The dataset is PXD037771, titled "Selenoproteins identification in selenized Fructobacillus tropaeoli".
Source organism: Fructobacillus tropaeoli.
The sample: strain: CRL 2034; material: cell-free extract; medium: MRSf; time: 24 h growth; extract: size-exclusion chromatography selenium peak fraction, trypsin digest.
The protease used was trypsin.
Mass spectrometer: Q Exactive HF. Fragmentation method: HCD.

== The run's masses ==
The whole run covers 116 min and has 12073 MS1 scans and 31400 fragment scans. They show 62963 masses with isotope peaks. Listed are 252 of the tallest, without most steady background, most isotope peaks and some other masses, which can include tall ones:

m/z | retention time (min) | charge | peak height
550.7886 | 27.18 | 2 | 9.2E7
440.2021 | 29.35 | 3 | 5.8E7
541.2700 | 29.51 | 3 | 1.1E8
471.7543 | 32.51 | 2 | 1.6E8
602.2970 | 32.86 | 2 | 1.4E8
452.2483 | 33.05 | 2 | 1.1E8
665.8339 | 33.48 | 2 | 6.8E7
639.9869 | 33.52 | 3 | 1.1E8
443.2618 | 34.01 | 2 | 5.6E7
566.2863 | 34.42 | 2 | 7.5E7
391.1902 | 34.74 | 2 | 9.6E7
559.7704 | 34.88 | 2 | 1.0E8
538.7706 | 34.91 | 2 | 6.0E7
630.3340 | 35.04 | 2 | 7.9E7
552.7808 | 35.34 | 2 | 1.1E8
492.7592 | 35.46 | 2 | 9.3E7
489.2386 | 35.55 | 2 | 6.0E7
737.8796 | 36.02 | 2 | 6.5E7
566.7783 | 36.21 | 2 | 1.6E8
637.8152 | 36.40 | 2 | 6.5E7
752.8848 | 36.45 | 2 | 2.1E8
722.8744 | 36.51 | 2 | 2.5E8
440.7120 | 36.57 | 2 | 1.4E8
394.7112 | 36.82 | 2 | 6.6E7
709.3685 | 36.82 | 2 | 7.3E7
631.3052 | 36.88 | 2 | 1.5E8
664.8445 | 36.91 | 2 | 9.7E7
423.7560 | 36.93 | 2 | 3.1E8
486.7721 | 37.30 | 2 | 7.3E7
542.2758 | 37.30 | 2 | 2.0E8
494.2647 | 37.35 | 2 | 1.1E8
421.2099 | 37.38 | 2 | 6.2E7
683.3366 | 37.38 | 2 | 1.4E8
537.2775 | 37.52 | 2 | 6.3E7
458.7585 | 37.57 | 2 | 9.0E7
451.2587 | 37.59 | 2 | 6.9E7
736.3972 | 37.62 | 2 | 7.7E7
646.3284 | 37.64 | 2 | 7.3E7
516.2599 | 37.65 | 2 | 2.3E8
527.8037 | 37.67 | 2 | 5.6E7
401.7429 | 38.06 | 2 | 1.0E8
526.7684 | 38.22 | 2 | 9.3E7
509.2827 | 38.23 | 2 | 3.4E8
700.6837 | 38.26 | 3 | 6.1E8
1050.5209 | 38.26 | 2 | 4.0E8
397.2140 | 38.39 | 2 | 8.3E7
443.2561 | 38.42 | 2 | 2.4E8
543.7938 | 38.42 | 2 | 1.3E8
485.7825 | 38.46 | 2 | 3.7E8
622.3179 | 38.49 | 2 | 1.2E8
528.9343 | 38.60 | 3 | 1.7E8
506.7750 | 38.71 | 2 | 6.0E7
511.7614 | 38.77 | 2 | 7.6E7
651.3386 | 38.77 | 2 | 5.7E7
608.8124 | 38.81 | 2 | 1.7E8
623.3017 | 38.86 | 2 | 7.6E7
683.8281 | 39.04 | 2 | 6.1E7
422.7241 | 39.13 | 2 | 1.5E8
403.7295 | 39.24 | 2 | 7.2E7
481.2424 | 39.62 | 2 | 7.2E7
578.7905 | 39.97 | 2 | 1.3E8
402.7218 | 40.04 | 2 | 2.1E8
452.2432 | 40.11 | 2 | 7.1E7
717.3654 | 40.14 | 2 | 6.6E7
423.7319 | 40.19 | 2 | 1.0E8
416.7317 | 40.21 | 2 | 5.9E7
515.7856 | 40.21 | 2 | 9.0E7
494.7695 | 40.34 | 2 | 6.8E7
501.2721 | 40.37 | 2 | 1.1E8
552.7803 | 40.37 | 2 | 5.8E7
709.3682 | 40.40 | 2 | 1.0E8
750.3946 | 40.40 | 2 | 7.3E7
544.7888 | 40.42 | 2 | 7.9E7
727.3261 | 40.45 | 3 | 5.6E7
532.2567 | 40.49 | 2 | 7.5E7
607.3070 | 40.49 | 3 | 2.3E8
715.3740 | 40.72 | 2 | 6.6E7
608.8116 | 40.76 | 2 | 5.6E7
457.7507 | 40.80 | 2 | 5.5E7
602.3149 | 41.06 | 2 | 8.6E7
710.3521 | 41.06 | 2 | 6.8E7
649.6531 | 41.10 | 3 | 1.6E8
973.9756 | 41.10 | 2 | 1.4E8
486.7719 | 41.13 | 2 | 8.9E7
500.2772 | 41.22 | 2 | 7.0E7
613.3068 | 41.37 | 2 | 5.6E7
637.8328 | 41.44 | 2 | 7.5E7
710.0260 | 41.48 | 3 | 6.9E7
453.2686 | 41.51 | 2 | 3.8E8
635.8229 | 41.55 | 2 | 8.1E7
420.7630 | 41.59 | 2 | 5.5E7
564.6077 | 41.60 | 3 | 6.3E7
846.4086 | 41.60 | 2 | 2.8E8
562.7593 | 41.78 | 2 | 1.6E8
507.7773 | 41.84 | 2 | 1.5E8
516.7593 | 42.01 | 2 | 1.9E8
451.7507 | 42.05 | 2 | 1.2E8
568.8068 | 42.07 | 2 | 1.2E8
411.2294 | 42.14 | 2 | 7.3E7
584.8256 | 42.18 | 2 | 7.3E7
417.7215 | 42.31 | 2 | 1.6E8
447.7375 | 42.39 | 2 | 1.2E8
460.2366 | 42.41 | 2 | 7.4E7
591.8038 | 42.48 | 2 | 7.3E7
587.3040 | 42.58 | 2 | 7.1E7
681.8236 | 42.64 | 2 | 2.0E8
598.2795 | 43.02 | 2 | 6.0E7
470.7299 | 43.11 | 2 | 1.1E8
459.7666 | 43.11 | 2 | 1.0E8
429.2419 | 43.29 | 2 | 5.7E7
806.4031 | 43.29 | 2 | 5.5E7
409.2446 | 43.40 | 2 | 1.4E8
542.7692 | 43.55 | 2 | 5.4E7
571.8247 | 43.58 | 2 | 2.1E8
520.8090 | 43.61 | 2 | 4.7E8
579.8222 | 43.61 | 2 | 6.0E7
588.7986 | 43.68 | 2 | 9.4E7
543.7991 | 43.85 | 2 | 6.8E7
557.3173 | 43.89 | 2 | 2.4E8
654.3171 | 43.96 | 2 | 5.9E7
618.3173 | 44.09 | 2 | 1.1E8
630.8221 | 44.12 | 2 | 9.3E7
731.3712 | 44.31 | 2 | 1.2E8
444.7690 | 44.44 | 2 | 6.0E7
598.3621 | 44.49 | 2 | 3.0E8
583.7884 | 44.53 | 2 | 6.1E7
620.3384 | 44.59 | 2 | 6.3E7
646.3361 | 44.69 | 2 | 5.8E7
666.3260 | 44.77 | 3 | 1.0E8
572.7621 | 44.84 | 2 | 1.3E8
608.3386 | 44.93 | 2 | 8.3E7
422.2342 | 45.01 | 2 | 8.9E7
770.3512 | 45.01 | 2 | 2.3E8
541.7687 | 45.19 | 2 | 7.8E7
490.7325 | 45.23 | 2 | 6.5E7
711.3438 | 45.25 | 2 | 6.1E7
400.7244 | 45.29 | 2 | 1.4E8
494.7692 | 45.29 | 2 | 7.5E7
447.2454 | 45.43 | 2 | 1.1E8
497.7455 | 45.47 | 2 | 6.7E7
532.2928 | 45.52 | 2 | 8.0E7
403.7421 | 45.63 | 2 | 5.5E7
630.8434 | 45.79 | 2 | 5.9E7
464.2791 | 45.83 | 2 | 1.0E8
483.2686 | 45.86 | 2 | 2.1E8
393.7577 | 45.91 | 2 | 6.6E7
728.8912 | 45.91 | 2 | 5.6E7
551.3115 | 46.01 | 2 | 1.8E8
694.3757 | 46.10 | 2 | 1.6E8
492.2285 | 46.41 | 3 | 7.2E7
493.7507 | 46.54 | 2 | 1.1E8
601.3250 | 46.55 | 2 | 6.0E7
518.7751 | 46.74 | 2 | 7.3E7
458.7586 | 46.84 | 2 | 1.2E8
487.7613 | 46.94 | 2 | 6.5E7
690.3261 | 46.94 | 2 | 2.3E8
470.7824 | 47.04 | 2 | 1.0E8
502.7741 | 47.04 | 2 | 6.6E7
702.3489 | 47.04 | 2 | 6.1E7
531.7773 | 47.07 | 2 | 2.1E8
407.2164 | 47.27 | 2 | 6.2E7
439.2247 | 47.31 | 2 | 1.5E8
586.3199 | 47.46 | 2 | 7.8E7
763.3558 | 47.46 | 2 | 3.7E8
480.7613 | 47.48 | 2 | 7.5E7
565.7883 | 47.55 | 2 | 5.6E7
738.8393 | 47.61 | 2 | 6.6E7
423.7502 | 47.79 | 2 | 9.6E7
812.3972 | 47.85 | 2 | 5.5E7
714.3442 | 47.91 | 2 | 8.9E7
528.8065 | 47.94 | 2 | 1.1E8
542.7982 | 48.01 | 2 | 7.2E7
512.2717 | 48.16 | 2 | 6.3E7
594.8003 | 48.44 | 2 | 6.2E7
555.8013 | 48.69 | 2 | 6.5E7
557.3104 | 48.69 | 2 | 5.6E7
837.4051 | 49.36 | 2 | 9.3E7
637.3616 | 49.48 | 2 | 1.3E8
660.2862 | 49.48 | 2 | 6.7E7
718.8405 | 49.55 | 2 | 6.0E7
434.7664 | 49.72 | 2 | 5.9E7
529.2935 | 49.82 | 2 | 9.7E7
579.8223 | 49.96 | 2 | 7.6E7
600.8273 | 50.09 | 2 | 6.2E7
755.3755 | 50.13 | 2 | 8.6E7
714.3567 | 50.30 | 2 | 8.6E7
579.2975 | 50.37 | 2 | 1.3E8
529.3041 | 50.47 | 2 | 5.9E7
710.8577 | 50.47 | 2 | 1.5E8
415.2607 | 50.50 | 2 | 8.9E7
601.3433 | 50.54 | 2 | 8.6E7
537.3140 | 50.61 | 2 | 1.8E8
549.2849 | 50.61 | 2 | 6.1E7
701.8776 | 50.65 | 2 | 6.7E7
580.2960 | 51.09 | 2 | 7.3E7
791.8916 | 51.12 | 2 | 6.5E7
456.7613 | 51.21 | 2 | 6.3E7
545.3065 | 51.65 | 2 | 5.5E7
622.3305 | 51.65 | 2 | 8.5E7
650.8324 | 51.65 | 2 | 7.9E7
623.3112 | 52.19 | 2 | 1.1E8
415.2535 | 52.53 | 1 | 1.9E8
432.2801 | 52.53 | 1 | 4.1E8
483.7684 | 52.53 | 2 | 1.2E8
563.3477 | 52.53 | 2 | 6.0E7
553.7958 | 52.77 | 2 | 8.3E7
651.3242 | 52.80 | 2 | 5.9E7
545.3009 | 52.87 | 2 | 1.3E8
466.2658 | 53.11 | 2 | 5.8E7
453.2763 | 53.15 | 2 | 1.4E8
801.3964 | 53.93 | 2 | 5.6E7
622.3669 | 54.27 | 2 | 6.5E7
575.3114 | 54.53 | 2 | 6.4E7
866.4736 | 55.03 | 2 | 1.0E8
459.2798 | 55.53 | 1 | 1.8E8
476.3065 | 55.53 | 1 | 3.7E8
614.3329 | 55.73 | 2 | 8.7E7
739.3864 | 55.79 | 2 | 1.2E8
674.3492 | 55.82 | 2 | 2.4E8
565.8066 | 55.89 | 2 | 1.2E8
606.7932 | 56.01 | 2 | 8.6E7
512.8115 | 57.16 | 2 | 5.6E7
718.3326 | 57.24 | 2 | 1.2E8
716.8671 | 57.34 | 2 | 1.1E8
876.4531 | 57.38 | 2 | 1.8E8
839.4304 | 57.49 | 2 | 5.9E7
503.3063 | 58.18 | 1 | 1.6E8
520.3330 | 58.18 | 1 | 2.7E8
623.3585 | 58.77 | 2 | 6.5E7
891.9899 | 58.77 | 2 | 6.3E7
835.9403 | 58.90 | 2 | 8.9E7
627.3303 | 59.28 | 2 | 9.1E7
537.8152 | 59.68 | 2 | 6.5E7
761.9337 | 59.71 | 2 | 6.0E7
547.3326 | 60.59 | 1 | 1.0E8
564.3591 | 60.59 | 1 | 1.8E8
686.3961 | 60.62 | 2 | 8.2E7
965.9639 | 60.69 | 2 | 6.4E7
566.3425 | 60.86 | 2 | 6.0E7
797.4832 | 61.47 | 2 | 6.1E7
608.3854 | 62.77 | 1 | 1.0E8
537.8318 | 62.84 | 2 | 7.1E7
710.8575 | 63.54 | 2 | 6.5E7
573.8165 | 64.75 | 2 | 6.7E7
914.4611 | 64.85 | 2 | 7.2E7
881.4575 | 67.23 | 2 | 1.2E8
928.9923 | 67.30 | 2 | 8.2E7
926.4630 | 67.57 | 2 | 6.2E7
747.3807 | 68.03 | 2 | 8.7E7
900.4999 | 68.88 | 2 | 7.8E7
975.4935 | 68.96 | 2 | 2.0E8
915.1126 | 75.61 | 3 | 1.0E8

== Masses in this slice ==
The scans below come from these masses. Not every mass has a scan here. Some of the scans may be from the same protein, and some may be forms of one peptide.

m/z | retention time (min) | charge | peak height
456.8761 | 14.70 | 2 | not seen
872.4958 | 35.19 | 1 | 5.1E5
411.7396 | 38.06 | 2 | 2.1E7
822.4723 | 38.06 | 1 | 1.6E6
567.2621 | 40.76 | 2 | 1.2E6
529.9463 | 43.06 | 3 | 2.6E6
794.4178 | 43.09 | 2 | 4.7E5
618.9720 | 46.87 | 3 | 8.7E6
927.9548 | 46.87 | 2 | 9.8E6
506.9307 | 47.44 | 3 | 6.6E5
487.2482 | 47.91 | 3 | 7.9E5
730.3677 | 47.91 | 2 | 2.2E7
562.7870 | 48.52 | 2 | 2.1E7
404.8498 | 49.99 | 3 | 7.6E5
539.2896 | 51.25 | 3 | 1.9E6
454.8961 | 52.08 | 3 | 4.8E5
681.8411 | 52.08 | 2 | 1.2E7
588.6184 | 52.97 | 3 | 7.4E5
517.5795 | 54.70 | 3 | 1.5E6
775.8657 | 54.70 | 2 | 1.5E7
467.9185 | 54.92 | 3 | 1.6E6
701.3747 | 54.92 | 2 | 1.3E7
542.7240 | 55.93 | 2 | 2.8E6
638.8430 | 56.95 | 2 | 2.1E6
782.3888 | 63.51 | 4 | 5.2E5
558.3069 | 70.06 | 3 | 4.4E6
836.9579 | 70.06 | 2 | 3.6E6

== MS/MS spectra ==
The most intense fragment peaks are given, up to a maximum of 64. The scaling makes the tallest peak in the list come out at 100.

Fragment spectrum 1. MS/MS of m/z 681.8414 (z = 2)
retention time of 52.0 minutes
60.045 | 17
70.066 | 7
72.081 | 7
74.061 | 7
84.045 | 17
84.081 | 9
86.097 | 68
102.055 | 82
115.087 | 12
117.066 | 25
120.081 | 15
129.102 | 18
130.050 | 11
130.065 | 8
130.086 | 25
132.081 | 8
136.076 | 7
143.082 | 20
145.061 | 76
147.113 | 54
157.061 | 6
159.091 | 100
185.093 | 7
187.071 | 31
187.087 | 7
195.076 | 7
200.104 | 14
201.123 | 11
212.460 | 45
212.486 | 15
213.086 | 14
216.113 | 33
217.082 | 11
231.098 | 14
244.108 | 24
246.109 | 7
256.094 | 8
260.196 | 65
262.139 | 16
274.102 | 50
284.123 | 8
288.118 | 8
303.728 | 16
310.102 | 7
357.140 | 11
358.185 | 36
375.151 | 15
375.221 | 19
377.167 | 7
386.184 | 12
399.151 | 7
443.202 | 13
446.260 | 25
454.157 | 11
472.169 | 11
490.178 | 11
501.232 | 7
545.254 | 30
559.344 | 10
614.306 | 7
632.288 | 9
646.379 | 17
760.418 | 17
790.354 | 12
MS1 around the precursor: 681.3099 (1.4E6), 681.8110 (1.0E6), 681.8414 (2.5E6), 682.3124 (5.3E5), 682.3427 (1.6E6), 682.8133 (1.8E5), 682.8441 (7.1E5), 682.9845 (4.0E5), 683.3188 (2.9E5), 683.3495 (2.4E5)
Fragment ions:
y1 +K	147.11
y2 +I	260.20
y3 +D	375.22
y4 +A	446.26
y5 +L	559.34
y6 +S	646.38
y7 +N	760.42
b2 +SG	145.06
b3 +E	274.10
b4 +T	375.15
b5 +D	490.18
y1-H2O	129.10
y1-NH3	130.09
b3-H2O	256.09
b4-H2O	357.14
b5-H2O	472.17
a1	60.05
a2	117.07
a3	246.11
int GE	187.07
int SL	201.12
int ET-H2O	213.09
int TD	217.08
int ET	231.10
int GET	288.12
imm. T	74.06
imm. E-H2O	84.05
imm. K-NH3	84.08
imm. L/I	86.10
imm. E	102.06
Peptide candidates:
1) SGETDLNSLADIK (confidence 99%)
Protein: Amino acid ABC transporter substrate-binding protein (FTRO_0041350, A0A3F3H1B6)
Looks chimeric with: AAGWWGTSPADDK, 2+, precursor 681.31. Ions: b2 143.08, b3 200.10, y2 262.14, y3 377.17, b4 386.18, y5 545.25, y6 632.29, y8 790.35

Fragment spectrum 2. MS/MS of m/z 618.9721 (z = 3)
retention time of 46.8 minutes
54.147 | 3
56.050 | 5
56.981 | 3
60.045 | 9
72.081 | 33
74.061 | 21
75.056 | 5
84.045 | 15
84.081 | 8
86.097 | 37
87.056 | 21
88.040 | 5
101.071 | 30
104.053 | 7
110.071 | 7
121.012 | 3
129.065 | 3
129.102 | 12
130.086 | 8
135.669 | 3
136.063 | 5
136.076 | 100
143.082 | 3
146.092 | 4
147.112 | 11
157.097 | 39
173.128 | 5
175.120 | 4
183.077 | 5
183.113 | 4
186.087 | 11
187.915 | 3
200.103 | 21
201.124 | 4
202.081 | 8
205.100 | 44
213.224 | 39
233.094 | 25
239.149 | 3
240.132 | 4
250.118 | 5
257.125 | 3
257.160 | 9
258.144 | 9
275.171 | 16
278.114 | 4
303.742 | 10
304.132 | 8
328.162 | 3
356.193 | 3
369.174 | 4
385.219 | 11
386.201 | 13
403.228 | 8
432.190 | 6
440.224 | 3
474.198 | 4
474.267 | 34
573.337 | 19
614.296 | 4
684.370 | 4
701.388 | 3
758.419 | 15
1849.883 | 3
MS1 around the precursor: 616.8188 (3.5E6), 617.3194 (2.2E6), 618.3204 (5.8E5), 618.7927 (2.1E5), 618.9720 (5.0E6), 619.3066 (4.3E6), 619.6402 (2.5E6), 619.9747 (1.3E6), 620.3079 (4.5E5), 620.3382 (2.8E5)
Fragment ions:
y1 +K	147.11
y1^2	74.06
y2 +Q	275.17
y3 +Q	403.23
y4 +A	474.27
y5 +V	573.34
y6 +Q	701.39
y7 +G	758.42
b2 +TM	233.09
b3 +A	304.13
b4 +Q	432.19
y1-H2O	129.10
y1-NH3	130.09
y2-H2O	257.16
y2-NH3	258.14
y3-H2O	385.22
y3-NH3	386.20
y6-NH3	684.37
b6-H2O	614.30
a2	205.10
int SL-CO	173.13
int SL-H2O	183.11
int GQ	186.09
int AQ	200.10
int SL	201.12
int SN	202.08
int NY-CO	250.12
int QQ	257.13
int NY	278.11
int AQQ	328.16
int GQVA	356.19
imm. S	60.05
imm. V	72.08
imm. Q-NH3	84.05
imm. K-NH3	84.08
imm. L/I	86.10
imm. N	87.06
imm. Q	101.07
imm. M	104.05
imm. Y	136.08
Peptide candidates:
1) TMAQSLTSNYGQVAQQK (confidence 99%)
Protein: Amino acid ABC transporter substrate-binding protein (FTRO_0041350, A0A3F3H1B6)

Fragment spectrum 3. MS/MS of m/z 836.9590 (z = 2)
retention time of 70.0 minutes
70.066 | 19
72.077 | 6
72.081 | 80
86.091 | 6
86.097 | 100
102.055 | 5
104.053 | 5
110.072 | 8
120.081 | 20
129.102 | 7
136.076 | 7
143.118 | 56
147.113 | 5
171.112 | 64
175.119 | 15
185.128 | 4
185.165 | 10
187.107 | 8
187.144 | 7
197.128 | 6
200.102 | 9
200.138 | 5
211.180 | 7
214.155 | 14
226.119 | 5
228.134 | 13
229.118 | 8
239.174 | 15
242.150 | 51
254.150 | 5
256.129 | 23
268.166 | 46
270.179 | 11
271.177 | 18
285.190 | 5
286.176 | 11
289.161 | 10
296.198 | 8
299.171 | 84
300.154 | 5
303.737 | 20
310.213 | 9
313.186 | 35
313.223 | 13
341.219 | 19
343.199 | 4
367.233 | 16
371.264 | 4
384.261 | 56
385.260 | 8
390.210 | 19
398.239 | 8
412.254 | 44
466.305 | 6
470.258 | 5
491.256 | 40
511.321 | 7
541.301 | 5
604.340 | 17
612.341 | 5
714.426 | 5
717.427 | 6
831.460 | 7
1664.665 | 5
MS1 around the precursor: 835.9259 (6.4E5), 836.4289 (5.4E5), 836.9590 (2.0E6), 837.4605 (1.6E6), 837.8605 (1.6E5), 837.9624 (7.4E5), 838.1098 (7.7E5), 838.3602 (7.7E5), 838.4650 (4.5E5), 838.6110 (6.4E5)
Fragment ions:
y1 +R	175.12
y2 +N	289.16
y3 +T	390.21
y4 +T	491.26
y5 +I	604.34
y6 +L	717.43
y7 +N	831.46
b2 +AV	171.11
b3 +A	242.15
b4 +G	299.17
b5 +I	412.25
b6 +V	511.32
a2	143.12
a3	214.16
a4	271.18
a5	384.26
int NL-CO	200.14
int NL	228.13
int VE	229.12
int GIV	270.18
int VEA	300.15
int NLI	341.22
imm. V	72.08
imm. L/I	86.10
imm. E	102.06
imm. M	104.05
Peptide candidates:
1) AVAGIVEAMNLITTNR (confidence 99%)
Protein: Amino acid ABC transporter substrate-binding protein (FTRO_0041350, A0A3F3H1B6)

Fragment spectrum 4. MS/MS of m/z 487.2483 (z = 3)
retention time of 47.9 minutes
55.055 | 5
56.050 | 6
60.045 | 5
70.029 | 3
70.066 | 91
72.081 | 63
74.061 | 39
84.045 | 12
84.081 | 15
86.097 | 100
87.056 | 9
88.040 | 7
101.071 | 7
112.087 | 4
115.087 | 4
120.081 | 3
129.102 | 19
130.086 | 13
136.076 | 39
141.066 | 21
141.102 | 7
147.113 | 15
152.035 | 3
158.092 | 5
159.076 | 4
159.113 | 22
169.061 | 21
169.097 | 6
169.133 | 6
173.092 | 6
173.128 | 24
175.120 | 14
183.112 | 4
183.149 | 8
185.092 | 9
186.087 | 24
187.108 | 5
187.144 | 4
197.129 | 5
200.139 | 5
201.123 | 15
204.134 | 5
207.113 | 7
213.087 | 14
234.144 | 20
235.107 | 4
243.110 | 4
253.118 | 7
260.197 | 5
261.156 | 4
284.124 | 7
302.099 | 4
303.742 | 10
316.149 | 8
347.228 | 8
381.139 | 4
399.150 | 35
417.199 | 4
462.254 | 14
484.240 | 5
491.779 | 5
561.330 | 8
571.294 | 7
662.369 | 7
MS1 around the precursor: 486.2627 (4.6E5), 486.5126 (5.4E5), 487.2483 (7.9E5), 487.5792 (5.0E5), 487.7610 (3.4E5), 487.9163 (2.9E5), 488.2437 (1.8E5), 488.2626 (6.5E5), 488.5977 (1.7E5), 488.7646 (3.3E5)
Fragment ions:
y1 +K	147.11
y1^2	74.06
y2 +S	234.14
y3 +I	347.23
y4 +D	462.25
y5 +V	561.33
y6 +T	662.37
b2 +AN	186.09
y1-H2O	129.10
y1-NH3	130.09
b2-NH3	169.06
b4-NH3	381.14
a2	158.09
int TV-CO	173.13
int TV-H2O	183.11
int PD-CO	185.09
int TV	201.12
int PD	213.09
int PDA	284.12
int DAD	302.10
int TVD	316.15
int PDAD	399.15
int TTVD	417.20
imm. S	60.05
imm. P	70.07
imm. V	72.08
imm. K-NH3	84.08
imm. L/I	86.10
imm. N	87.06
imm. D	88.04
Peptide candidates:
1) ANPDADLTTVDISK (confidence 99%)
Protein: Amino acid ABC transporter substrate-binding protein (FTRO_0041350, A0A3F3H1B6)

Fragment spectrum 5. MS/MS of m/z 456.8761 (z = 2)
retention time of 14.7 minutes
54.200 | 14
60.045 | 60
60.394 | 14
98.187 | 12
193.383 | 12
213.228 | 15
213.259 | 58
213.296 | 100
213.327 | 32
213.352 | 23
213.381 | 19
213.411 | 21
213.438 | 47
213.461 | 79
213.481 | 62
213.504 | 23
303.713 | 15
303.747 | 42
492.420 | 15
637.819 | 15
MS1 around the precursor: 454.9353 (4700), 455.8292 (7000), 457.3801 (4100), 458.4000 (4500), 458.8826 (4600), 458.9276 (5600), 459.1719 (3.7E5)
Fragment ions: no ion series assigned
Peptide candidates: unknown

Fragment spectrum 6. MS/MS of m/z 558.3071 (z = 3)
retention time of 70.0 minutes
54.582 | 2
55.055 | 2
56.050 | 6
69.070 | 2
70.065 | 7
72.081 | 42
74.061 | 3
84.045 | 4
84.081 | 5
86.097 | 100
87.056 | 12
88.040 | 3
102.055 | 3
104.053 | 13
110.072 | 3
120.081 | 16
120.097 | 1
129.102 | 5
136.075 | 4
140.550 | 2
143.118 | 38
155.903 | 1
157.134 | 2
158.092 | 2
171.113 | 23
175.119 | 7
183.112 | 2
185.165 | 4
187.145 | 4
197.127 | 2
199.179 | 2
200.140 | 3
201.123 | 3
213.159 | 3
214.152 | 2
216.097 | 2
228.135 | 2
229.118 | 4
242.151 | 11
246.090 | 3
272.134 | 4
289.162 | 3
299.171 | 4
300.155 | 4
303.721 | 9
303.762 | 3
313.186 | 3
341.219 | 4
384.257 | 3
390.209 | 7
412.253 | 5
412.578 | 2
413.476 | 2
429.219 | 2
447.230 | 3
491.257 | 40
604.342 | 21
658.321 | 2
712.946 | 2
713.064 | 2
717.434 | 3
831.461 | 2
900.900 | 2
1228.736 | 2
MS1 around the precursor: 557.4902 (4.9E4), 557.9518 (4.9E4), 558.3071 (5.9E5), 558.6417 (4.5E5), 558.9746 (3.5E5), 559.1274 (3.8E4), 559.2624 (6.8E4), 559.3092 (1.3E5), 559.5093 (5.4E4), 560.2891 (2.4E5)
Same neutral mass as scan 3, at another charge and at about the same time. The peaks in common include that scan's b4, b5, y1, y2, y3, y4, y5 and y7.
Fragment ions:
y1 +R	175.12
y2 +N	289.16
y3 +T	390.21
y4 +T	491.26
y5 +I	604.34
y7 +NL	831.46
b2 +AV	171.11
b3 +A	242.15
b4 +G	299.17
b5 +I	412.25
y1-NH3	158.09
y2-NH3	272.13
a2	143.12
a3	214.15
int IV-CO	185.17
int NL-CO	200.14
int VE-CO	201.12
int IV	213.16
int TN	216.10
int NL	228.14
int VE	229.12
int MN	246.09
int VEA	300.16
int NLI	341.22
imm. V	72.08
imm. T	74.06
imm. E-H2O	84.05
imm. L/I	86.10
imm. N	87.06
imm. E	102.06
imm. M	104.05
Peptide candidates:
1) AVAGIVEAMNLITTNR (confidence 99%)
Protein: Amino acid ABC transporter substrate-binding protein (FTRO_0041350, A0A3F3H1B6)

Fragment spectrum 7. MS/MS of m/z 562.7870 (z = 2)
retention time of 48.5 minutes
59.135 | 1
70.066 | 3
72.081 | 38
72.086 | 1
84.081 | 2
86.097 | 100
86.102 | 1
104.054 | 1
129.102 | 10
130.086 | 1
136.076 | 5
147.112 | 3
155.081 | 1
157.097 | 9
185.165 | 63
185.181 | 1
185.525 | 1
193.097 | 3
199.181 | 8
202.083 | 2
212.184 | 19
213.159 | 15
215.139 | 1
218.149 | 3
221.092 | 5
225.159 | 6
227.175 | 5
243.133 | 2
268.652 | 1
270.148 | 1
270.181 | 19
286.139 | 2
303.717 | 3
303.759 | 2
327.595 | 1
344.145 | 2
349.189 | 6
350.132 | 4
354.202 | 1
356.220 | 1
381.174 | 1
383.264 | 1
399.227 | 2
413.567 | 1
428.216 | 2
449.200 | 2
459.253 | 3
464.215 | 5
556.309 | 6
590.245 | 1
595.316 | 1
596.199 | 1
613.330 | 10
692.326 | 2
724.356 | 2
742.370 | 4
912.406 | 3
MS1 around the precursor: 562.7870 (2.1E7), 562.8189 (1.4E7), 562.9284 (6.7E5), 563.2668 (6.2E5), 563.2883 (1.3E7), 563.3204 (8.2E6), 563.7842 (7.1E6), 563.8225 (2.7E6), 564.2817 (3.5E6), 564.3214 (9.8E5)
Fragment ions:
y1 +K	147.11
y2 +A	218.15
y3 +M	349.19
y4 +D	464.22
y6 +EV	692.33
y8 +GY	912.41
b2 +LV	213.16
b3 +G	270.18
y1-H2O	129.10
y1-NH3	130.09
a2	185.17
int GY-CO	193.10
int GY	221.09
int EVD	344.15
int GYE	350.13
int VGYE	449.20
imm. V	72.08
imm. K-NH3	84.08
imm. L/I	86.10
imm. M	104.05
imm. Y	136.08
Peptide candidates:
1) LVGYEVDMAK (confidence 99%)
Protein: Amino acid ABC transporter substrate-binding protein (FTRO_0041350, A0A3F3H1B6)
Looks chimeric with: GVLLEGPPGTGK, 2+, precursor 562.82. Ions: b2 157.10, b4 383.26, y5 459.25, y6 556.31, y7 613.33, y8 742.37

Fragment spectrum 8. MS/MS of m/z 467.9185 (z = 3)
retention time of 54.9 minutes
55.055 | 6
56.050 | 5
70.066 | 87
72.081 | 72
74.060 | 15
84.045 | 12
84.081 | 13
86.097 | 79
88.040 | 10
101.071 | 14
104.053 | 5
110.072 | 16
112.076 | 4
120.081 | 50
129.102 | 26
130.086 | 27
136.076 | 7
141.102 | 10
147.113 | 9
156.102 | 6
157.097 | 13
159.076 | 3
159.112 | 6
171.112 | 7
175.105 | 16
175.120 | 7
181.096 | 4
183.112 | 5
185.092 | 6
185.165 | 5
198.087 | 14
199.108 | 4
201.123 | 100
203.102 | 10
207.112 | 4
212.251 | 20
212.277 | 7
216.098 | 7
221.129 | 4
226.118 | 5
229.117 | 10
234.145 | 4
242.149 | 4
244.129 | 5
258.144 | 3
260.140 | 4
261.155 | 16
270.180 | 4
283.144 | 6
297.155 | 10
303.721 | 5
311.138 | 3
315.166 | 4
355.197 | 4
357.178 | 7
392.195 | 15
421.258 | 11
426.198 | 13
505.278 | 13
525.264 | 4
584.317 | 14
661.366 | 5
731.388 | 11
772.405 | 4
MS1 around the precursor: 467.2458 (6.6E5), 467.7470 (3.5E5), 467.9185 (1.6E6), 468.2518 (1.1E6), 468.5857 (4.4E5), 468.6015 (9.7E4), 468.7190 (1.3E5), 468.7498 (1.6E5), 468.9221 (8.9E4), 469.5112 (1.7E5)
Fragment ions:
y1 +K	147.11
y1^2	74.06
y2 +N	261.16
y3 +M	392.20
y4 +L	505.28
y6 +GV	661.37
b2 +DI	229.12
b3 +Q	357.18
y1-H2O	129.10
y1-NH3	130.09
y2-NH3	244.13
b4-H2O	426.20
b5-H2O	525.26
a1	88.04
a2	201.12
int GV	157.10
int TG	159.08
int PT-CO	171.11
int PT-H2O	181.10
int QS-H2O	198.09
int PT	199.11
int QS	216.10
int IQ	242.15
int TGV	258.14
int GVL	270.18
int QSV-H2O	297.16
int QSV	315.17
int VPTG	355.20
imm. P	70.07
imm. V	72.08
imm. Q-NH3	84.05
imm. K-NH3	84.08
imm. L/I	86.10
imm. Q	101.07
imm. M	104.05
Peptide candidates:
1) DIQSVPTGVLMNK (confidence 99%)
Protein: Amino acid ABC transporter substrate-binding protein (FTRO_0041350, A0A3F3H1B6)

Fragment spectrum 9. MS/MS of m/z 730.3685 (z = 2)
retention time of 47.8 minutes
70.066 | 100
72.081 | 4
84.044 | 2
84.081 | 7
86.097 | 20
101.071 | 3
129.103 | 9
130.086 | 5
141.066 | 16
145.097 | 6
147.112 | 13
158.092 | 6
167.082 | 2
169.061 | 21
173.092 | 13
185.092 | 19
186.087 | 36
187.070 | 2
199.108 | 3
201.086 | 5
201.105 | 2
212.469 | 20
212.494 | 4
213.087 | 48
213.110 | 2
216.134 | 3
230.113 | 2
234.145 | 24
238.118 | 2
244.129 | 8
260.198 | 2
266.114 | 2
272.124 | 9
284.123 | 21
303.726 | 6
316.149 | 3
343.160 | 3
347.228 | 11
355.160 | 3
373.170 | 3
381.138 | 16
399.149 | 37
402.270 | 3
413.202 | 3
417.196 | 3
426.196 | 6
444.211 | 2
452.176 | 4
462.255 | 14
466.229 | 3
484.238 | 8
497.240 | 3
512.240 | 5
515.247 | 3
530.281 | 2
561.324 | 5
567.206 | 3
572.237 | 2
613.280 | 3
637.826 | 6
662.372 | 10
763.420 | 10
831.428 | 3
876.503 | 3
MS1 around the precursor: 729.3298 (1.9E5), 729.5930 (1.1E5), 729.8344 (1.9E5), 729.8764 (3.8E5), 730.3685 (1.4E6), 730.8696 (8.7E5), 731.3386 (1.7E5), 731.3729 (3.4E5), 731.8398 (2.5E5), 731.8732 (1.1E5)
Same neutral mass as scan 4, in a different charge state and at about the same time. The peaks in common include scan 4's b2, y1, y2, y3, y4, y5 and y6.
Fragment ions:
y1 +K	147.11
y2 +S	234.15
y3 +I	347.23
y4 +D	462.26
y5 +V	561.32
y6 +T	662.37
y7 +T	763.42
y8 +L	876.50
y12^2	637.83
b2 +AN	186.09
y1-H2O	129.10
y1-NH3	130.09
y2-H2O	216.13
b2-NH3	169.06
b3-NH3	266.11
b4-NH3	381.14
b5-NH3	452.18
b6-NH3	567.21
a2	158.09
int PD-CO	185.09
int DA	187.07
int PD	213.09
int PDA	284.12
int TVD	316.15
int PDAD	399.15
int TTVD	417.20
int PDADLT	613.28
imm. P	70.07
imm. V	72.08
imm. K-NH3	84.08
imm. L/I	86.10
Peptide candidates:
1) ANPDADLTTVDISK (confidence 99%)
Protein: Amino acid ABC transporter substrate-binding protein (FTRO_0041350, A0A3F3H1B6)

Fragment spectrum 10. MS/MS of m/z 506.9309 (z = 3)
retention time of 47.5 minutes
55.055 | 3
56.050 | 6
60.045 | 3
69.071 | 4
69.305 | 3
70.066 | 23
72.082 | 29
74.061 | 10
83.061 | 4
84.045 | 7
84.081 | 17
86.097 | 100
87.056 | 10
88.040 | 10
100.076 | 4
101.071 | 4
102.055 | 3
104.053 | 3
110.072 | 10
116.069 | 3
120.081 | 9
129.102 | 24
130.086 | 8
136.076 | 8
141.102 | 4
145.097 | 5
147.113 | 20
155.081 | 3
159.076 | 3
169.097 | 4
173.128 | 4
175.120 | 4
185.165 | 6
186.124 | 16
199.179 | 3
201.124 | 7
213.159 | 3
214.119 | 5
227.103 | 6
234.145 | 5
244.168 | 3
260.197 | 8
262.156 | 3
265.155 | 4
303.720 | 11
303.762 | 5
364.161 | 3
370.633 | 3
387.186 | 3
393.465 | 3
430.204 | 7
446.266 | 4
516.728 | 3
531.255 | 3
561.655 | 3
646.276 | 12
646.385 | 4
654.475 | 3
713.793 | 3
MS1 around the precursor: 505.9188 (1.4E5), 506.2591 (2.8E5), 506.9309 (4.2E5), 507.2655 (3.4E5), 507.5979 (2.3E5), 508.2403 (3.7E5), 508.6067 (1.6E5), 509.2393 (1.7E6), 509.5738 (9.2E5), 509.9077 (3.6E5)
Compared with scan 1, this peptide measures about 156.10 Da heavier. Shared peaks include that scan's y1, y2, y4 and y6. Shifted by that mass: that scan's b3 to 430.20 (b4 here), b4 to 531.26 (b5 here), b5 to 646.28 (b6 here).
Fragment ions:
y1 +K	147.11
y1^2	74.06
y2 +I	260.20
y4 +AD	446.27
y6 +SL	646.39
b4	430.20
b5 +T	531.26
b6 +D	646.28
y1-H2O	129.10
y1-NH3	130.09
int SLAD	387.19
imm. S	60.05
imm. E-H2O	84.05
imm. K-NH3	84.08
imm. L/I	86.10
imm. N	87.06
imm. D	88.04
imm. E	102.06
Peptide candidates:
1) RSGETDLNSLADIK (confidence 99%)
Protein: Amino acid ABC transporter substrate-binding protein (FTRO_0041350, A0A3F3H1B6)

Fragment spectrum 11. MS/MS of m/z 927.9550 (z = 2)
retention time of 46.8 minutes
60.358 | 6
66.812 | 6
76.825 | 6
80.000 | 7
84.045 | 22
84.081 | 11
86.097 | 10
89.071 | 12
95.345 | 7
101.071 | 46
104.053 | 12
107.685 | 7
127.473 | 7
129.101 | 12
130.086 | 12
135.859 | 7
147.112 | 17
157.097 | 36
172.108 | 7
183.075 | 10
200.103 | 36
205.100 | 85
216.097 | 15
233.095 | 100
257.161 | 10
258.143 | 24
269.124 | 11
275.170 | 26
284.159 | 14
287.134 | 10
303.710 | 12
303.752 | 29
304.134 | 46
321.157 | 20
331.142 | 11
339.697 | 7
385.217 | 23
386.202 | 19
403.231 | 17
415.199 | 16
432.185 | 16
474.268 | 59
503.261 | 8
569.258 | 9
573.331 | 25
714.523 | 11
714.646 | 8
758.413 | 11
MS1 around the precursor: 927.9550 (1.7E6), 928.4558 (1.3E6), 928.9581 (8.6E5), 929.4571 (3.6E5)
The same neutral mass as scan 2, in a different charge state and at about the same time. The peaks in common include scan 2's b3, b4, y1, y2, y3, y4, y5 and y7.
Fragment ions:
y1 +K	147.11
y2 +Q	275.17
y3 +Q	403.23
y4 +A	474.27
y5 +V	573.33
y7 +GQ	758.41
b2 +TM	233.10
b3 +A	304.13
b4 +Q	432.19
y1-H2O	129.10
y1-NH3	130.09
y2-H2O	257.16
y2-NH3	258.14
y3-H2O	385.22
y3-NH3	386.20
a2	205.10
int AQ-CO	172.11
int AQ	200.10
int QS	216.10
int AQS-H2O	269.12
int AQS	287.13
int MAQ	331.14
imm. Q-NH3	84.05
imm. K-NH3	84.08
imm. L/I	86.10
imm. Q	101.07
imm. M	104.05
Peptide candidates:
1) TMAQSLTSNYGQVAQQK (confidence 99%)
Protein: Amino acid ABC transporter substrate-binding protein (FTRO_0041350, A0A3F3H1B6)

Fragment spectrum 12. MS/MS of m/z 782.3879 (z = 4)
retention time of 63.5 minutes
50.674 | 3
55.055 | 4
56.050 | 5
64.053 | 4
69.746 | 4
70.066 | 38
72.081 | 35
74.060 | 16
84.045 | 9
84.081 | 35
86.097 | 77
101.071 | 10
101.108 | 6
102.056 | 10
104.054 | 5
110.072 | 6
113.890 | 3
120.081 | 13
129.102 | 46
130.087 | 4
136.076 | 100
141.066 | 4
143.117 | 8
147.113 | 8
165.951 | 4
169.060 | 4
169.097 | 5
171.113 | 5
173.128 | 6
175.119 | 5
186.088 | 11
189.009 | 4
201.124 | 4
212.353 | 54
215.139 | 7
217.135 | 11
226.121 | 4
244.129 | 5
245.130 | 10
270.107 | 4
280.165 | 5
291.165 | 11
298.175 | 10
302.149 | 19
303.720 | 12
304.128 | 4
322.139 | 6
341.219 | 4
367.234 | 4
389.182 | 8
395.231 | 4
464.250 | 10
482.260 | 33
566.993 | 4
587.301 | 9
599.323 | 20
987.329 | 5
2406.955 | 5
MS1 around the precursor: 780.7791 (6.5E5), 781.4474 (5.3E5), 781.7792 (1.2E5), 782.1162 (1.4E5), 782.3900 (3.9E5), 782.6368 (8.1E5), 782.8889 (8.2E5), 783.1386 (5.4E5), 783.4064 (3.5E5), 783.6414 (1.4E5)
Fragment ions:
y1 +K	147.11
y1^2	74.06
y3 +SG	291.17
b2 +KD	244.13
b5 +ETI	587.30
y1-H2O	129.10
y1-NH3	130.09
b2-H2O	226.12
a1	101.11
int GL-CO	143.12
int AP	169.10
int GL	171.11
int TV-CO	173.13
int TV	201.12
int TI	215.14
int PF-CO	217.14
int PF	245.13
int GTY-H2O	304.13
int GTY	322.14
imm. P	70.07
imm. V	72.08
imm. E-H2O	84.05
imm. K-NH3	84.08
imm. L/I	86.10
imm. E	102.06
imm. H	110.07
imm. F	120.08
imm. Y	136.08
Peptide candidates:
1) KDETIKPGTLTVGLEGTYAPFSYHDDSGK (confidence 60%)
Protein: Amino acid ABC transporter substrate-binding protein (FTRO_0041350, A0A3F3H1B6), if the peptide is right

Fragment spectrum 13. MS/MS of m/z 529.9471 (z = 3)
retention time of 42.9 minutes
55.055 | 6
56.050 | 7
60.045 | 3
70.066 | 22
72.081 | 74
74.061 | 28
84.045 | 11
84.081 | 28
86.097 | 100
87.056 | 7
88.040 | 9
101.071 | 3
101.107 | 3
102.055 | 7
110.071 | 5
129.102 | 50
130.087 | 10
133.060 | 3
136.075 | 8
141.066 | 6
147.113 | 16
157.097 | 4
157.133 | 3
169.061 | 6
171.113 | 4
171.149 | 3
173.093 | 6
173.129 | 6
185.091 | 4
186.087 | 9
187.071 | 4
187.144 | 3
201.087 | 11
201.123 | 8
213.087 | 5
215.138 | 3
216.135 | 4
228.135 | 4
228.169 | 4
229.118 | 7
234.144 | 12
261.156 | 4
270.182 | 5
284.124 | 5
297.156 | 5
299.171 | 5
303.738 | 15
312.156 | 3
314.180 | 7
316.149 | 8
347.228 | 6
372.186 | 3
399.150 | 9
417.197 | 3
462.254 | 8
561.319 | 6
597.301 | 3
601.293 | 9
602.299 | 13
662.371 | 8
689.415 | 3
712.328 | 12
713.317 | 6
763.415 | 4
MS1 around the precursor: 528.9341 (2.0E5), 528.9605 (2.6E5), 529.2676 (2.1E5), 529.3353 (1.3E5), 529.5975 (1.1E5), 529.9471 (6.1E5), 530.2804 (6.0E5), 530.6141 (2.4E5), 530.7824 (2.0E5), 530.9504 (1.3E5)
Compared with scan 4, this peptide measures about 128.10 Da heavier. Recurring here: scan 4's y1, y1^2, y2, y3, y4, y5 and y6. Moved by the same mass: that scan's b2 to 314.18 (b3 here).
Fragment ions:
y1 +K	147.11
y1^2	74.06
y2 +S	234.14
y3 +I	347.23
y4 +D	462.25
y5 +V	561.32
y6 +T	662.37
y7 +T	763.42
b3 +KAN	314.18
b6 +PDA	597.30
b7 +D	712.33
y1-H2O	129.10
y1-NH3	130.09
y2-H2O	216.14
b3-NH3	297.16
a1	101.11
int TV-CO	173.13
int PD-CO	185.09
int AN	186.09
int DA	187.07
int LT-CO	187.14
int TV	201.12
int PD	213.09
int LT	215.14
int DL	229.12
int PDA	284.12
int TVD	316.15
int PDAD	399.15
int TTVD	417.20
imm. S	60.05
imm. P	70.07
imm. V	72.08
imm. K-NH3	84.08
imm. L/I	86.10
imm. N	87.06
imm. D	88.04
Peptide candidates:
1) KANPDADLTTVDISK (confidence 99%)
Protein: Amino acid ABC transporter substrate-binding protein (FTRO_0041350, A0A3F3H1B6)

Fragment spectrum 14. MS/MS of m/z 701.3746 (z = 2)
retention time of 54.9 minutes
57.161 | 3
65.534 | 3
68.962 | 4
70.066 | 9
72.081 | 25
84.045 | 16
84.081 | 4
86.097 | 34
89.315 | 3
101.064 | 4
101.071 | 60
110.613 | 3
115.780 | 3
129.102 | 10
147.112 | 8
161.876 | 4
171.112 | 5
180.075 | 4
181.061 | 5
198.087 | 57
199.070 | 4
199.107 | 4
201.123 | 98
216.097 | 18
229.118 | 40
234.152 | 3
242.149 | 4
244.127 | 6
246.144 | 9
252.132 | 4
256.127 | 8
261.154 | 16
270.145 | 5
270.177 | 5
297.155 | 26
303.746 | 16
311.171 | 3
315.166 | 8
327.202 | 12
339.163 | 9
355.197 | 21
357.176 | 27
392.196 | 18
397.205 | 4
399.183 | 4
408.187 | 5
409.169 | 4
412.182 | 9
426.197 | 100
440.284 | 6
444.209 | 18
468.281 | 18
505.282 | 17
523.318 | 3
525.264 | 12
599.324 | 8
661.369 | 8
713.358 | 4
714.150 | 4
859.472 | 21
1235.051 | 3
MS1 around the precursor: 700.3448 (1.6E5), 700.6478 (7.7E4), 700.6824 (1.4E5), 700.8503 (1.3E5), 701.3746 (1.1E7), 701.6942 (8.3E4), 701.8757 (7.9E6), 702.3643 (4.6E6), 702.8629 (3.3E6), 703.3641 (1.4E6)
The same neutral mass as scan 8, in a different charge state and at about the same time. The peaks in common include that scan's b2, b3, y1, y2, y3, y4 and y6.
Fragment ions:
y1 +K	147.11
y2 +N	261.15
y3 +M	392.20
y4 +L	505.28
y6 +GV	661.37
y8 +PT	859.47
b2 +DI	229.12
b3 +Q	357.18
b4 +S	444.21
y1-H2O	129.10
y2-NH3	244.13
b3-H2O	339.16
b4-H2O	426.20
b5-H2O	525.26
a2	201.12
int PT-CO	171.11
int QS-H2O	198.09
int PT	199.11
int QS	216.10
int IQ	242.15
int PTG	256.13
int QSV-H2O	297.16
int QSV	315.17
int VPTG	355.20
int PTGVL	468.28
int PTGVLM	599.32
imm. P	70.07
imm. V	72.08
imm. Q-NH3	84.05
imm. K-NH3	84.08
imm. L/I	86.10
imm. Q	101.07
Peptide candidates:
1) DIQSVPTGVLMNK (confidence 99%)
Protein: Amino acid ABC transporter substrate-binding protein (FTRO_0041350, A0A3F3H1B6)

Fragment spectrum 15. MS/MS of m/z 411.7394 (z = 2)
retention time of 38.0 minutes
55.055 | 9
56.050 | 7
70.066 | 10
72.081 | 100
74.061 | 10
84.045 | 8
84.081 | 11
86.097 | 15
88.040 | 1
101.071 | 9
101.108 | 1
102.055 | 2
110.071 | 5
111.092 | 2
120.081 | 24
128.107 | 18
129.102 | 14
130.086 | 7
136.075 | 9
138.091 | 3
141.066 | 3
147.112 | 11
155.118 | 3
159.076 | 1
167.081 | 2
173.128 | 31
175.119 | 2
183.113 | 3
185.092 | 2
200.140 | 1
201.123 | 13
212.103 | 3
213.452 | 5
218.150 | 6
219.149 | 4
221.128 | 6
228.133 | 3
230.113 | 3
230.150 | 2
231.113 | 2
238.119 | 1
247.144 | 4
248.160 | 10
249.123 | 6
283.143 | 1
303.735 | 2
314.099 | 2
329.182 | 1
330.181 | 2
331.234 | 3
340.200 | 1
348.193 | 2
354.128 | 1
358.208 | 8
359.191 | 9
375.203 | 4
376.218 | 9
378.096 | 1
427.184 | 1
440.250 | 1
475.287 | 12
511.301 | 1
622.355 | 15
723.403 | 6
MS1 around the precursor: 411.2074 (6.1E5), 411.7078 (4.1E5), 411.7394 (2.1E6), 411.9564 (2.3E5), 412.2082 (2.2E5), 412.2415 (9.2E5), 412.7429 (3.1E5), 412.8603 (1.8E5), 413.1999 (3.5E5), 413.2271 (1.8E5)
Fragment ions:
y1 +K	147.11
y2 +T	248.16
y3 +Q	376.22
y4 +V	475.29
y5 +F	622.36
y6 +T	723.40
b2 +VT	201.12
b3 +F	348.19
y1-H2O	129.10
y1-NH3	130.09
y2-H2O	230.15
y3-H2O	358.21
y3-NH3	359.19
b2-H2O	183.11
b3-H2O	330.18
a2	173.13
int VQ-CO	200.14
int QT-H2O	212.10
int FV-CO	219.15
int TF-CO	221.13
int VQ	228.13
int QT	230.11
int TF-H2O	231.11
int FV	247.14
int TF	249.12
int VQT	329.18
int FVQ	375.20
imm. V	72.08
imm. T	74.06
imm. Q-NH3	84.05
imm. K-NH3	84.08
imm. Q	101.07
imm. K	101.11
imm. F	120.08
Peptide candidates:
1) VTFVQTK (confidence 99%)
Protein: Amino acid ABC transporter substrate-binding protein (FTRO_0041350, A0A3F3H1B6)

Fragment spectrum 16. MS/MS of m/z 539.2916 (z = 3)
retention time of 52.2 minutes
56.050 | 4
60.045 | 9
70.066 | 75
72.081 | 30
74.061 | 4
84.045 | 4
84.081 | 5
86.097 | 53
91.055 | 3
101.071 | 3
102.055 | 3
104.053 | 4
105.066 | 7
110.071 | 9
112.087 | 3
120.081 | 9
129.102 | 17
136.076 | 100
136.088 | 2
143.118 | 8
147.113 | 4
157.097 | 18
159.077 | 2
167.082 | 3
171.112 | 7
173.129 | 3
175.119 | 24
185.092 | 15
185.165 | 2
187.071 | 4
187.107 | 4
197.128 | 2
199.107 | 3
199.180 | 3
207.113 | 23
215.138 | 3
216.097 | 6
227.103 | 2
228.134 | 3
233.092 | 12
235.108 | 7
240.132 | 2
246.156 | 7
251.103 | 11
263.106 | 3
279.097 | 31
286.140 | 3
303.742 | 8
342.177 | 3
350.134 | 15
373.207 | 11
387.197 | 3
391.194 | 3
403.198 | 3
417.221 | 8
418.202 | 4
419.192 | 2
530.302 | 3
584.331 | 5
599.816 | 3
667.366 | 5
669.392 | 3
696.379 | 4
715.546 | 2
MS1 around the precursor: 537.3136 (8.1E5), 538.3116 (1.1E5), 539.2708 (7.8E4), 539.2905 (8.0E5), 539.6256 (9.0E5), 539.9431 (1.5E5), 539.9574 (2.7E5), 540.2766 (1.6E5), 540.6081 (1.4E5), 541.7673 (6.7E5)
Fragment ions:
y1 +R	175.12
y3 +PD	387.20
y10^2	584.33
y12^2 +AV	669.39
b2 +YD	279.10
b3 +A	350.13
y6-NH3	696.38
a2	251.10
int AV-CO	143.12
int DA-CO	159.08
int AV	171.11
int DA	187.07
int IN	228.13
int DAV	286.14
int INN	342.18
imm. P	70.07
imm. V	72.08
imm. L/I	86.10
imm. R-NH3	112.09
imm. Y	136.08
Peptide candidates:
1) YDAVINNIGIRPDR (confidence 80%)
Protein: Amino acid ABC transporter substrate-binding protein (FTRO_0041350, A0A3F3H1B6), if the peptide is right

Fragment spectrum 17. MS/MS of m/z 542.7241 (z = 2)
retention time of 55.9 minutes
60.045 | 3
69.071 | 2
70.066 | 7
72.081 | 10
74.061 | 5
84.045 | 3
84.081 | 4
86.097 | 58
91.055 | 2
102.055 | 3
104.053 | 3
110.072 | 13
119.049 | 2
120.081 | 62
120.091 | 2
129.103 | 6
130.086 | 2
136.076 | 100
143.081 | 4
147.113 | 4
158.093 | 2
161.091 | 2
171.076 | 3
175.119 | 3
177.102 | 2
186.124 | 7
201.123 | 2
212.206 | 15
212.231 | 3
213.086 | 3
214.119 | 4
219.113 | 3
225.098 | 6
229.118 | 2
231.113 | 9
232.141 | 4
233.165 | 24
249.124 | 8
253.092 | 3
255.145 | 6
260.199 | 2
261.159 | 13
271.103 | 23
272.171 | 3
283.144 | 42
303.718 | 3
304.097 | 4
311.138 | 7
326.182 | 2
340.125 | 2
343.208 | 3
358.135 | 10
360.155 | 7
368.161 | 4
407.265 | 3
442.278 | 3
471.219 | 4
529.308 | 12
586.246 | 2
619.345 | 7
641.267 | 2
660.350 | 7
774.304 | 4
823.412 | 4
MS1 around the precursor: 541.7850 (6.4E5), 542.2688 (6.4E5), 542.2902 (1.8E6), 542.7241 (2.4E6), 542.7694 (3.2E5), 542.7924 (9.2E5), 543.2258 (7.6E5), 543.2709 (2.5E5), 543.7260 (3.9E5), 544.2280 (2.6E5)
Fragment ions:
y2 +HD	271.10
y3 +S	358.14
y4 +L	471.22
y5 +D	586.25
y7 +GM	774.30
b2 +YF	311.14
b3 +G	368.16
y2-H2O	253.09
y3-H2O	340.13
a2	283.14
int LS	201.12
int SH	225.10
int DL	229.12
int GMD	304.10
imm. S	60.05
imm. L/I	86.10
imm. M	104.05
imm. H	110.07
imm. F	120.08
imm. Y	136.08
Peptide candidates:
1) YFGMDLSHD (confidence 99%)
Protein: Amino acid ABC transporter substrate-binding protein (FTRO_0041350, A0A3F3H1B6)
Looks chimeric with: IFYMSVAPR, 2+, precursor 542.29. Ions: y1 175.12, b2 261.16, y2 272.17, y3 343.21, y4 442.28, y5 529.31, y6 660.35, y7 823.41

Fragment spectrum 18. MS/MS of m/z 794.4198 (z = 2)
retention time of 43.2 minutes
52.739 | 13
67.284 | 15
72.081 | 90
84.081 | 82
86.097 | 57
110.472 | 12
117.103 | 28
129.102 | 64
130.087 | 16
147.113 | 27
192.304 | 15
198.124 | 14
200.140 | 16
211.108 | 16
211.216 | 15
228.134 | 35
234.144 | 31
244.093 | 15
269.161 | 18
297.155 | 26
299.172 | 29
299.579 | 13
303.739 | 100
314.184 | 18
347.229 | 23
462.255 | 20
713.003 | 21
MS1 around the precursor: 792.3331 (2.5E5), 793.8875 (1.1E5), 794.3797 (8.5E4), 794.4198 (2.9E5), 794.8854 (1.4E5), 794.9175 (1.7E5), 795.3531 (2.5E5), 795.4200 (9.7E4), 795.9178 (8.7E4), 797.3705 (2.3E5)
Same neutral mass as scan 13, at another charge and at about the same time. The peaks in common include that scan's b3, y1, y2, y3 and y4.
Fragment ions:
y1 +K	147.11
y2 +S	234.14
y3 +I	347.23
y4 +D	462.26
b2 +KA	200.14
b3 +N	314.18
y1-H2O	129.10
y1-NH3	130.09
b3-NH3	297.16
imm. V	72.08
imm. K-NH3	84.08
imm. L/I	86.10
Peptide candidates:
1) KANPDADLTTVDISK (confidence 90%)
Protein: Amino acid ABC transporter substrate-binding protein (FTRO_0041350, A0A3F3H1B6)

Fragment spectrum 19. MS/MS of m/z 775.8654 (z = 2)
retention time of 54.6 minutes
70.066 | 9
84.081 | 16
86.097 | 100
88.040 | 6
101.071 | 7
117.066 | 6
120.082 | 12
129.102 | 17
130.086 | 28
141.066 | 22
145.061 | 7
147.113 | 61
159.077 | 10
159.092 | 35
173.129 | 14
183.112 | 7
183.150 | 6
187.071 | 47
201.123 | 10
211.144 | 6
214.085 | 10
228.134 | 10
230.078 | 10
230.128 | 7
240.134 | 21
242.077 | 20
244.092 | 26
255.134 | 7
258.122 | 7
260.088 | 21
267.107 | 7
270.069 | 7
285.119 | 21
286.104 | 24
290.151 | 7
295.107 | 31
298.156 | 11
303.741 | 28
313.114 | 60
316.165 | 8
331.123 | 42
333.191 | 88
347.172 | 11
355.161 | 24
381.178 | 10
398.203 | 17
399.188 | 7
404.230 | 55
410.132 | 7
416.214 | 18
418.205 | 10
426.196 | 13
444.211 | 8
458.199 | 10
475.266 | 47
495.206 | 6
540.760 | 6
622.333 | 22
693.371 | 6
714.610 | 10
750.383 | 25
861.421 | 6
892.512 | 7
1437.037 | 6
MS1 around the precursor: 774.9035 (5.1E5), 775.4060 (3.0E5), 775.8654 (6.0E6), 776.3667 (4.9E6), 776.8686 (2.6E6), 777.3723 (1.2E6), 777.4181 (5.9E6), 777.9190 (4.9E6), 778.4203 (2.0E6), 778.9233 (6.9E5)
Fragment ions:
y1 +K	147.11
y2 +W	333.19
y3 +A	404.23
y4 +A	475.27
y5 +F	622.33
y6 +A	693.37
y7 +G	750.38
b2 +AD	187.07
b3 +G	244.09
b4 +S	331.12
b5 +L	444.21
y1-H2O	129.10
y1-NH3	130.09
y2-NH3	316.17
y8-NH3	861.42
b4-H2O	313.11
b5-H2O	426.20
a2	159.08
a5	416.21
int GS-CO	117.07
int GS	145.06
int SL-CO	173.13
int SL-H2O	183.11
int SL	201.12
int LN	228.13
int ND	230.08
int AW-CO	230.13
int DGS-H2O	242.08
int AW	258.12
int DGS	260.09
int AFA	290.15
int GAFA	347.17
imm. K-NH3	84.08
imm. L/I	86.10
imm. D	88.04
imm. Q	101.07
imm. F	120.08
imm. W	159.09
Peptide candidates:
1) ADGSLNDQGAFAAWK (confidence 99%)
Protein: Amino acid ABC transporter substrate-binding protein (FTRO_0041350, A0A3F3H1B6)

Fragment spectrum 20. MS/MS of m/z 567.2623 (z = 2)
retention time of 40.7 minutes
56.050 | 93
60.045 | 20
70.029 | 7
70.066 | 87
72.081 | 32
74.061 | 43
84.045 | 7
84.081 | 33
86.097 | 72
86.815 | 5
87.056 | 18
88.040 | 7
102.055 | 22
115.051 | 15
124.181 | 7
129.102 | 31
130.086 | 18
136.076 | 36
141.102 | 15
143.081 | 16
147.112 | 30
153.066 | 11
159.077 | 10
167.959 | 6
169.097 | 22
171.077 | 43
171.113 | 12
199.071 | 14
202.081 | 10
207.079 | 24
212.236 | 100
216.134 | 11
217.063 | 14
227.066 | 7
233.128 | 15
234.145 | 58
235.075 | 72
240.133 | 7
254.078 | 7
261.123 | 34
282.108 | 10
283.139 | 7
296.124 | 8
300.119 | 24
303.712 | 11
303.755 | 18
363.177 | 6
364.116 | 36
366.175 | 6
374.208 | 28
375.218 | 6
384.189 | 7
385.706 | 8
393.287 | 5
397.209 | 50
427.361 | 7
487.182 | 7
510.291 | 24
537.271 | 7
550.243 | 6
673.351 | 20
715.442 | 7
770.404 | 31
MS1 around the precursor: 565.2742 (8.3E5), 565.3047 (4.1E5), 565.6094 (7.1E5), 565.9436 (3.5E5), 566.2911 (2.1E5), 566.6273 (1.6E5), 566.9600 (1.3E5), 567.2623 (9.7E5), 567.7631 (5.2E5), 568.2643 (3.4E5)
Fragment ions:
y1 +K	147.11
y2 +S	234.15
y3 +Y	397.21
y4 +L	510.29
y5 +Y	673.35
y6 +P	770.40
y6^2	385.71
b2 +M[Oxidation]S	235.08
b3 +E	364.12
y1-H2O	129.10
y1-NH3	130.09
y2-H2O	216.13
b2-CH4SO	171.08
b2-H2O	217.06
b3-CH4SO	300.12
a2	207.08
int PY-CO	233.13
int PY	261.12
int PYL	374.21
int PYLY	537.27
imm. S	60.05
imm. P	70.07
imm. E-H2O	84.05
imm. K-NH3	84.08
imm. L/I	86.10
imm. E	102.06
imm. Y	136.08
Peptide candidates:
1) M[Oxidation]SEPYLYSK (confidence 99%)
Protein: Amino acid ABC transporter substrate-binding protein (FTRO_0041350, A0A3F3H1B6)

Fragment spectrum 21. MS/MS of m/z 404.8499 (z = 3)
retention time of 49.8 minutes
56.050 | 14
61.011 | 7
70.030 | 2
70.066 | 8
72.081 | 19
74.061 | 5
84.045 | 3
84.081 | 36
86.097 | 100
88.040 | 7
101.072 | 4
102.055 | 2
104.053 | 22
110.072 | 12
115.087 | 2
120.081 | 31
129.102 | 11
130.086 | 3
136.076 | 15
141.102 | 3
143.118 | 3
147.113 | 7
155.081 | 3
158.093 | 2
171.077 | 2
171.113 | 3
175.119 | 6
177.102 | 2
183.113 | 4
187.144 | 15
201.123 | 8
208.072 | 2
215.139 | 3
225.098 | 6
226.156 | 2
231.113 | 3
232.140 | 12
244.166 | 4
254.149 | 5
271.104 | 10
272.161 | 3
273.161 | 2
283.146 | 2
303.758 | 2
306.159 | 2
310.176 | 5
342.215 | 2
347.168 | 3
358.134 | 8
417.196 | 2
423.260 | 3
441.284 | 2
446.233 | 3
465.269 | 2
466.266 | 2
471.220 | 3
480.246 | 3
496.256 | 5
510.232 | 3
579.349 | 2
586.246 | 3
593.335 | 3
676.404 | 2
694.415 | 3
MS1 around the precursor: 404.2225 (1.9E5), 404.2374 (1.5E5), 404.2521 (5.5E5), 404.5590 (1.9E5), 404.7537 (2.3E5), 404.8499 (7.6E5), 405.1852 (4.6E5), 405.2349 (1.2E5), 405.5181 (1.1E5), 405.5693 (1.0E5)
Against scan 17, the neutral mass is about 128.09 Da heavier. The peaks in common include scan 17's y2, y3, y4 and y5. Shifted by that mass: that scan's b3 to 496.26 (b4 here).
Fragment ions:
y2 +HD	271.10
y3 +S	358.13
y4 +L	471.22
y5 +D	586.25
b4	496.26
int LS-H2O	183.11
int LS	201.12
int SH	225.10
imm. K-NH3	84.08
imm. L/I	86.10
imm. D	88.04
imm. M	104.05
imm. H	110.07
imm. F	120.08
imm. Y	136.08
Peptide candidates:
1) KYFGMDLSHD (confidence 99%)
Protein: Amino acid ABC transporter substrate-binding protein (FTRO_0041350, A0A3F3H1B6)

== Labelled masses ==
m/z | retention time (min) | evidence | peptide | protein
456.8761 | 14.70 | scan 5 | not assigned | -
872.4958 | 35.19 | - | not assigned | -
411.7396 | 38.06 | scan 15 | VTFVQTK | Amino acid ABC transporter substrate-binding protein (A0A3F3H1B6)
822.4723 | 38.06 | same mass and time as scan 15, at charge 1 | VTFVQTK | Amino acid ABC transporter substrate-binding protein (A0A3F3H1B6)
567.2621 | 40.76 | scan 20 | M[Oxidation]SEPYLYSK | Amino acid ABC transporter substrate-binding protein (A0A3F3H1B6)
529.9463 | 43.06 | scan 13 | KANPDADLTTVDISK | Amino acid ABC transporter substrate-binding protein (A0A3F3H1B6)
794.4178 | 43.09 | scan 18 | KANPDADLTTVDISK | Amino acid ABC transporter substrate-binding protein (A0A3F3H1B6)
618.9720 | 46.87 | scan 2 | TMAQSLTSNYGQVAQQK | Amino acid ABC transporter substrate-binding protein (A0A3F3H1B6)
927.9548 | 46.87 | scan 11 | TMAQSLTSNYGQVAQQK | Amino acid ABC transporter substrate-binding protein (A0A3F3H1B6)
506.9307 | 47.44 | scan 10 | RSGETDLNSLADIK | Amino acid ABC transporter substrate-binding protein (A0A3F3H1B6)
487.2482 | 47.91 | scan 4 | ANPDADLTTVDISK | Amino acid ABC transporter substrate-binding protein (A0A3F3H1B6)
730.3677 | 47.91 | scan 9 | ANPDADLTTVDISK | Amino acid ABC transporter substrate-binding protein (A0A3F3H1B6)
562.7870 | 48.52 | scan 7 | LVGYEVDMAK | Amino acid ABC transporter substrate-binding protein (A0A3F3H1B6)
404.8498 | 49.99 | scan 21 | KYFGMDLSHD | Amino acid ABC transporter substrate-binding protein (A0A3F3H1B6)
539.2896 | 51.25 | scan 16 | YDAVINNIGIRPDR (uncertain) | Amino acid ABC transporter substrate-binding protein (A0A3F3H1B6), if the peptide is right
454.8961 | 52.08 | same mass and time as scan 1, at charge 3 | SGETDLNSLADIK | Amino acid ABC transporter substrate-binding protein (A0A3F3H1B6)
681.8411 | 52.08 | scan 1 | SGETDLNSLADIK | Amino acid ABC transporter substrate-binding protein (A0A3F3H1B6)
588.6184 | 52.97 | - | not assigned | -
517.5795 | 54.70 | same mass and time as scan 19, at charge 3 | ADGSLNDQGAFAAWK | Amino acid ABC transporter substrate-binding protein (A0A3F3H1B6)
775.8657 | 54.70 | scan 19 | ADGSLNDQGAFAAWK | Amino acid ABC transporter substrate-binding protein (A0A3F3H1B6)
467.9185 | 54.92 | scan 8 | DIQSVPTGVLMNK | Amino acid ABC transporter substrate-binding protein (A0A3F3H1B6)
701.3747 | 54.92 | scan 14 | DIQSVPTGVLMNK | Amino acid ABC transporter substrate-binding protein (A0A3F3H1B6)
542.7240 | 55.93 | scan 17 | YFGMDLSHD | Amino acid ABC transporter substrate-binding protein (A0A3F3H1B6)
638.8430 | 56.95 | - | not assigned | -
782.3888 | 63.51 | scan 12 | KDETIKPGTLTVGLEGTYAPFSYHDDSGK (uncertain) | Amino acid ABC transporter substrate-binding protein (A0A3F3H1B6), if the peptide is right
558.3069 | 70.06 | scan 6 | AVAGIVEAMNLITTNR | Amino acid ABC transporter substrate-binding protein (A0A3F3H1B6)
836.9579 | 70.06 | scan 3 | AVAGIVEAMNLITTNR | Amino acid ABC transporter substrate-binding protein (A0A3F3H1B6)

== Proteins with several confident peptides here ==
- Scans 1, 2, 3, 4, 6, 7, 8, 9, 10, 11, 13, 14, 15, 17, 18, 19, 20 and 21: 13 peptides of Amino acid ABC transporter substrate-binding protein (FTRO_0041350, A0A3F3H1B6). These scans cover residues 59-68, 78-84, 116-124, 130-143, 146-162, 168-226 and 254-263 of its 263 residues. Scans 12 and 16 may belong here too.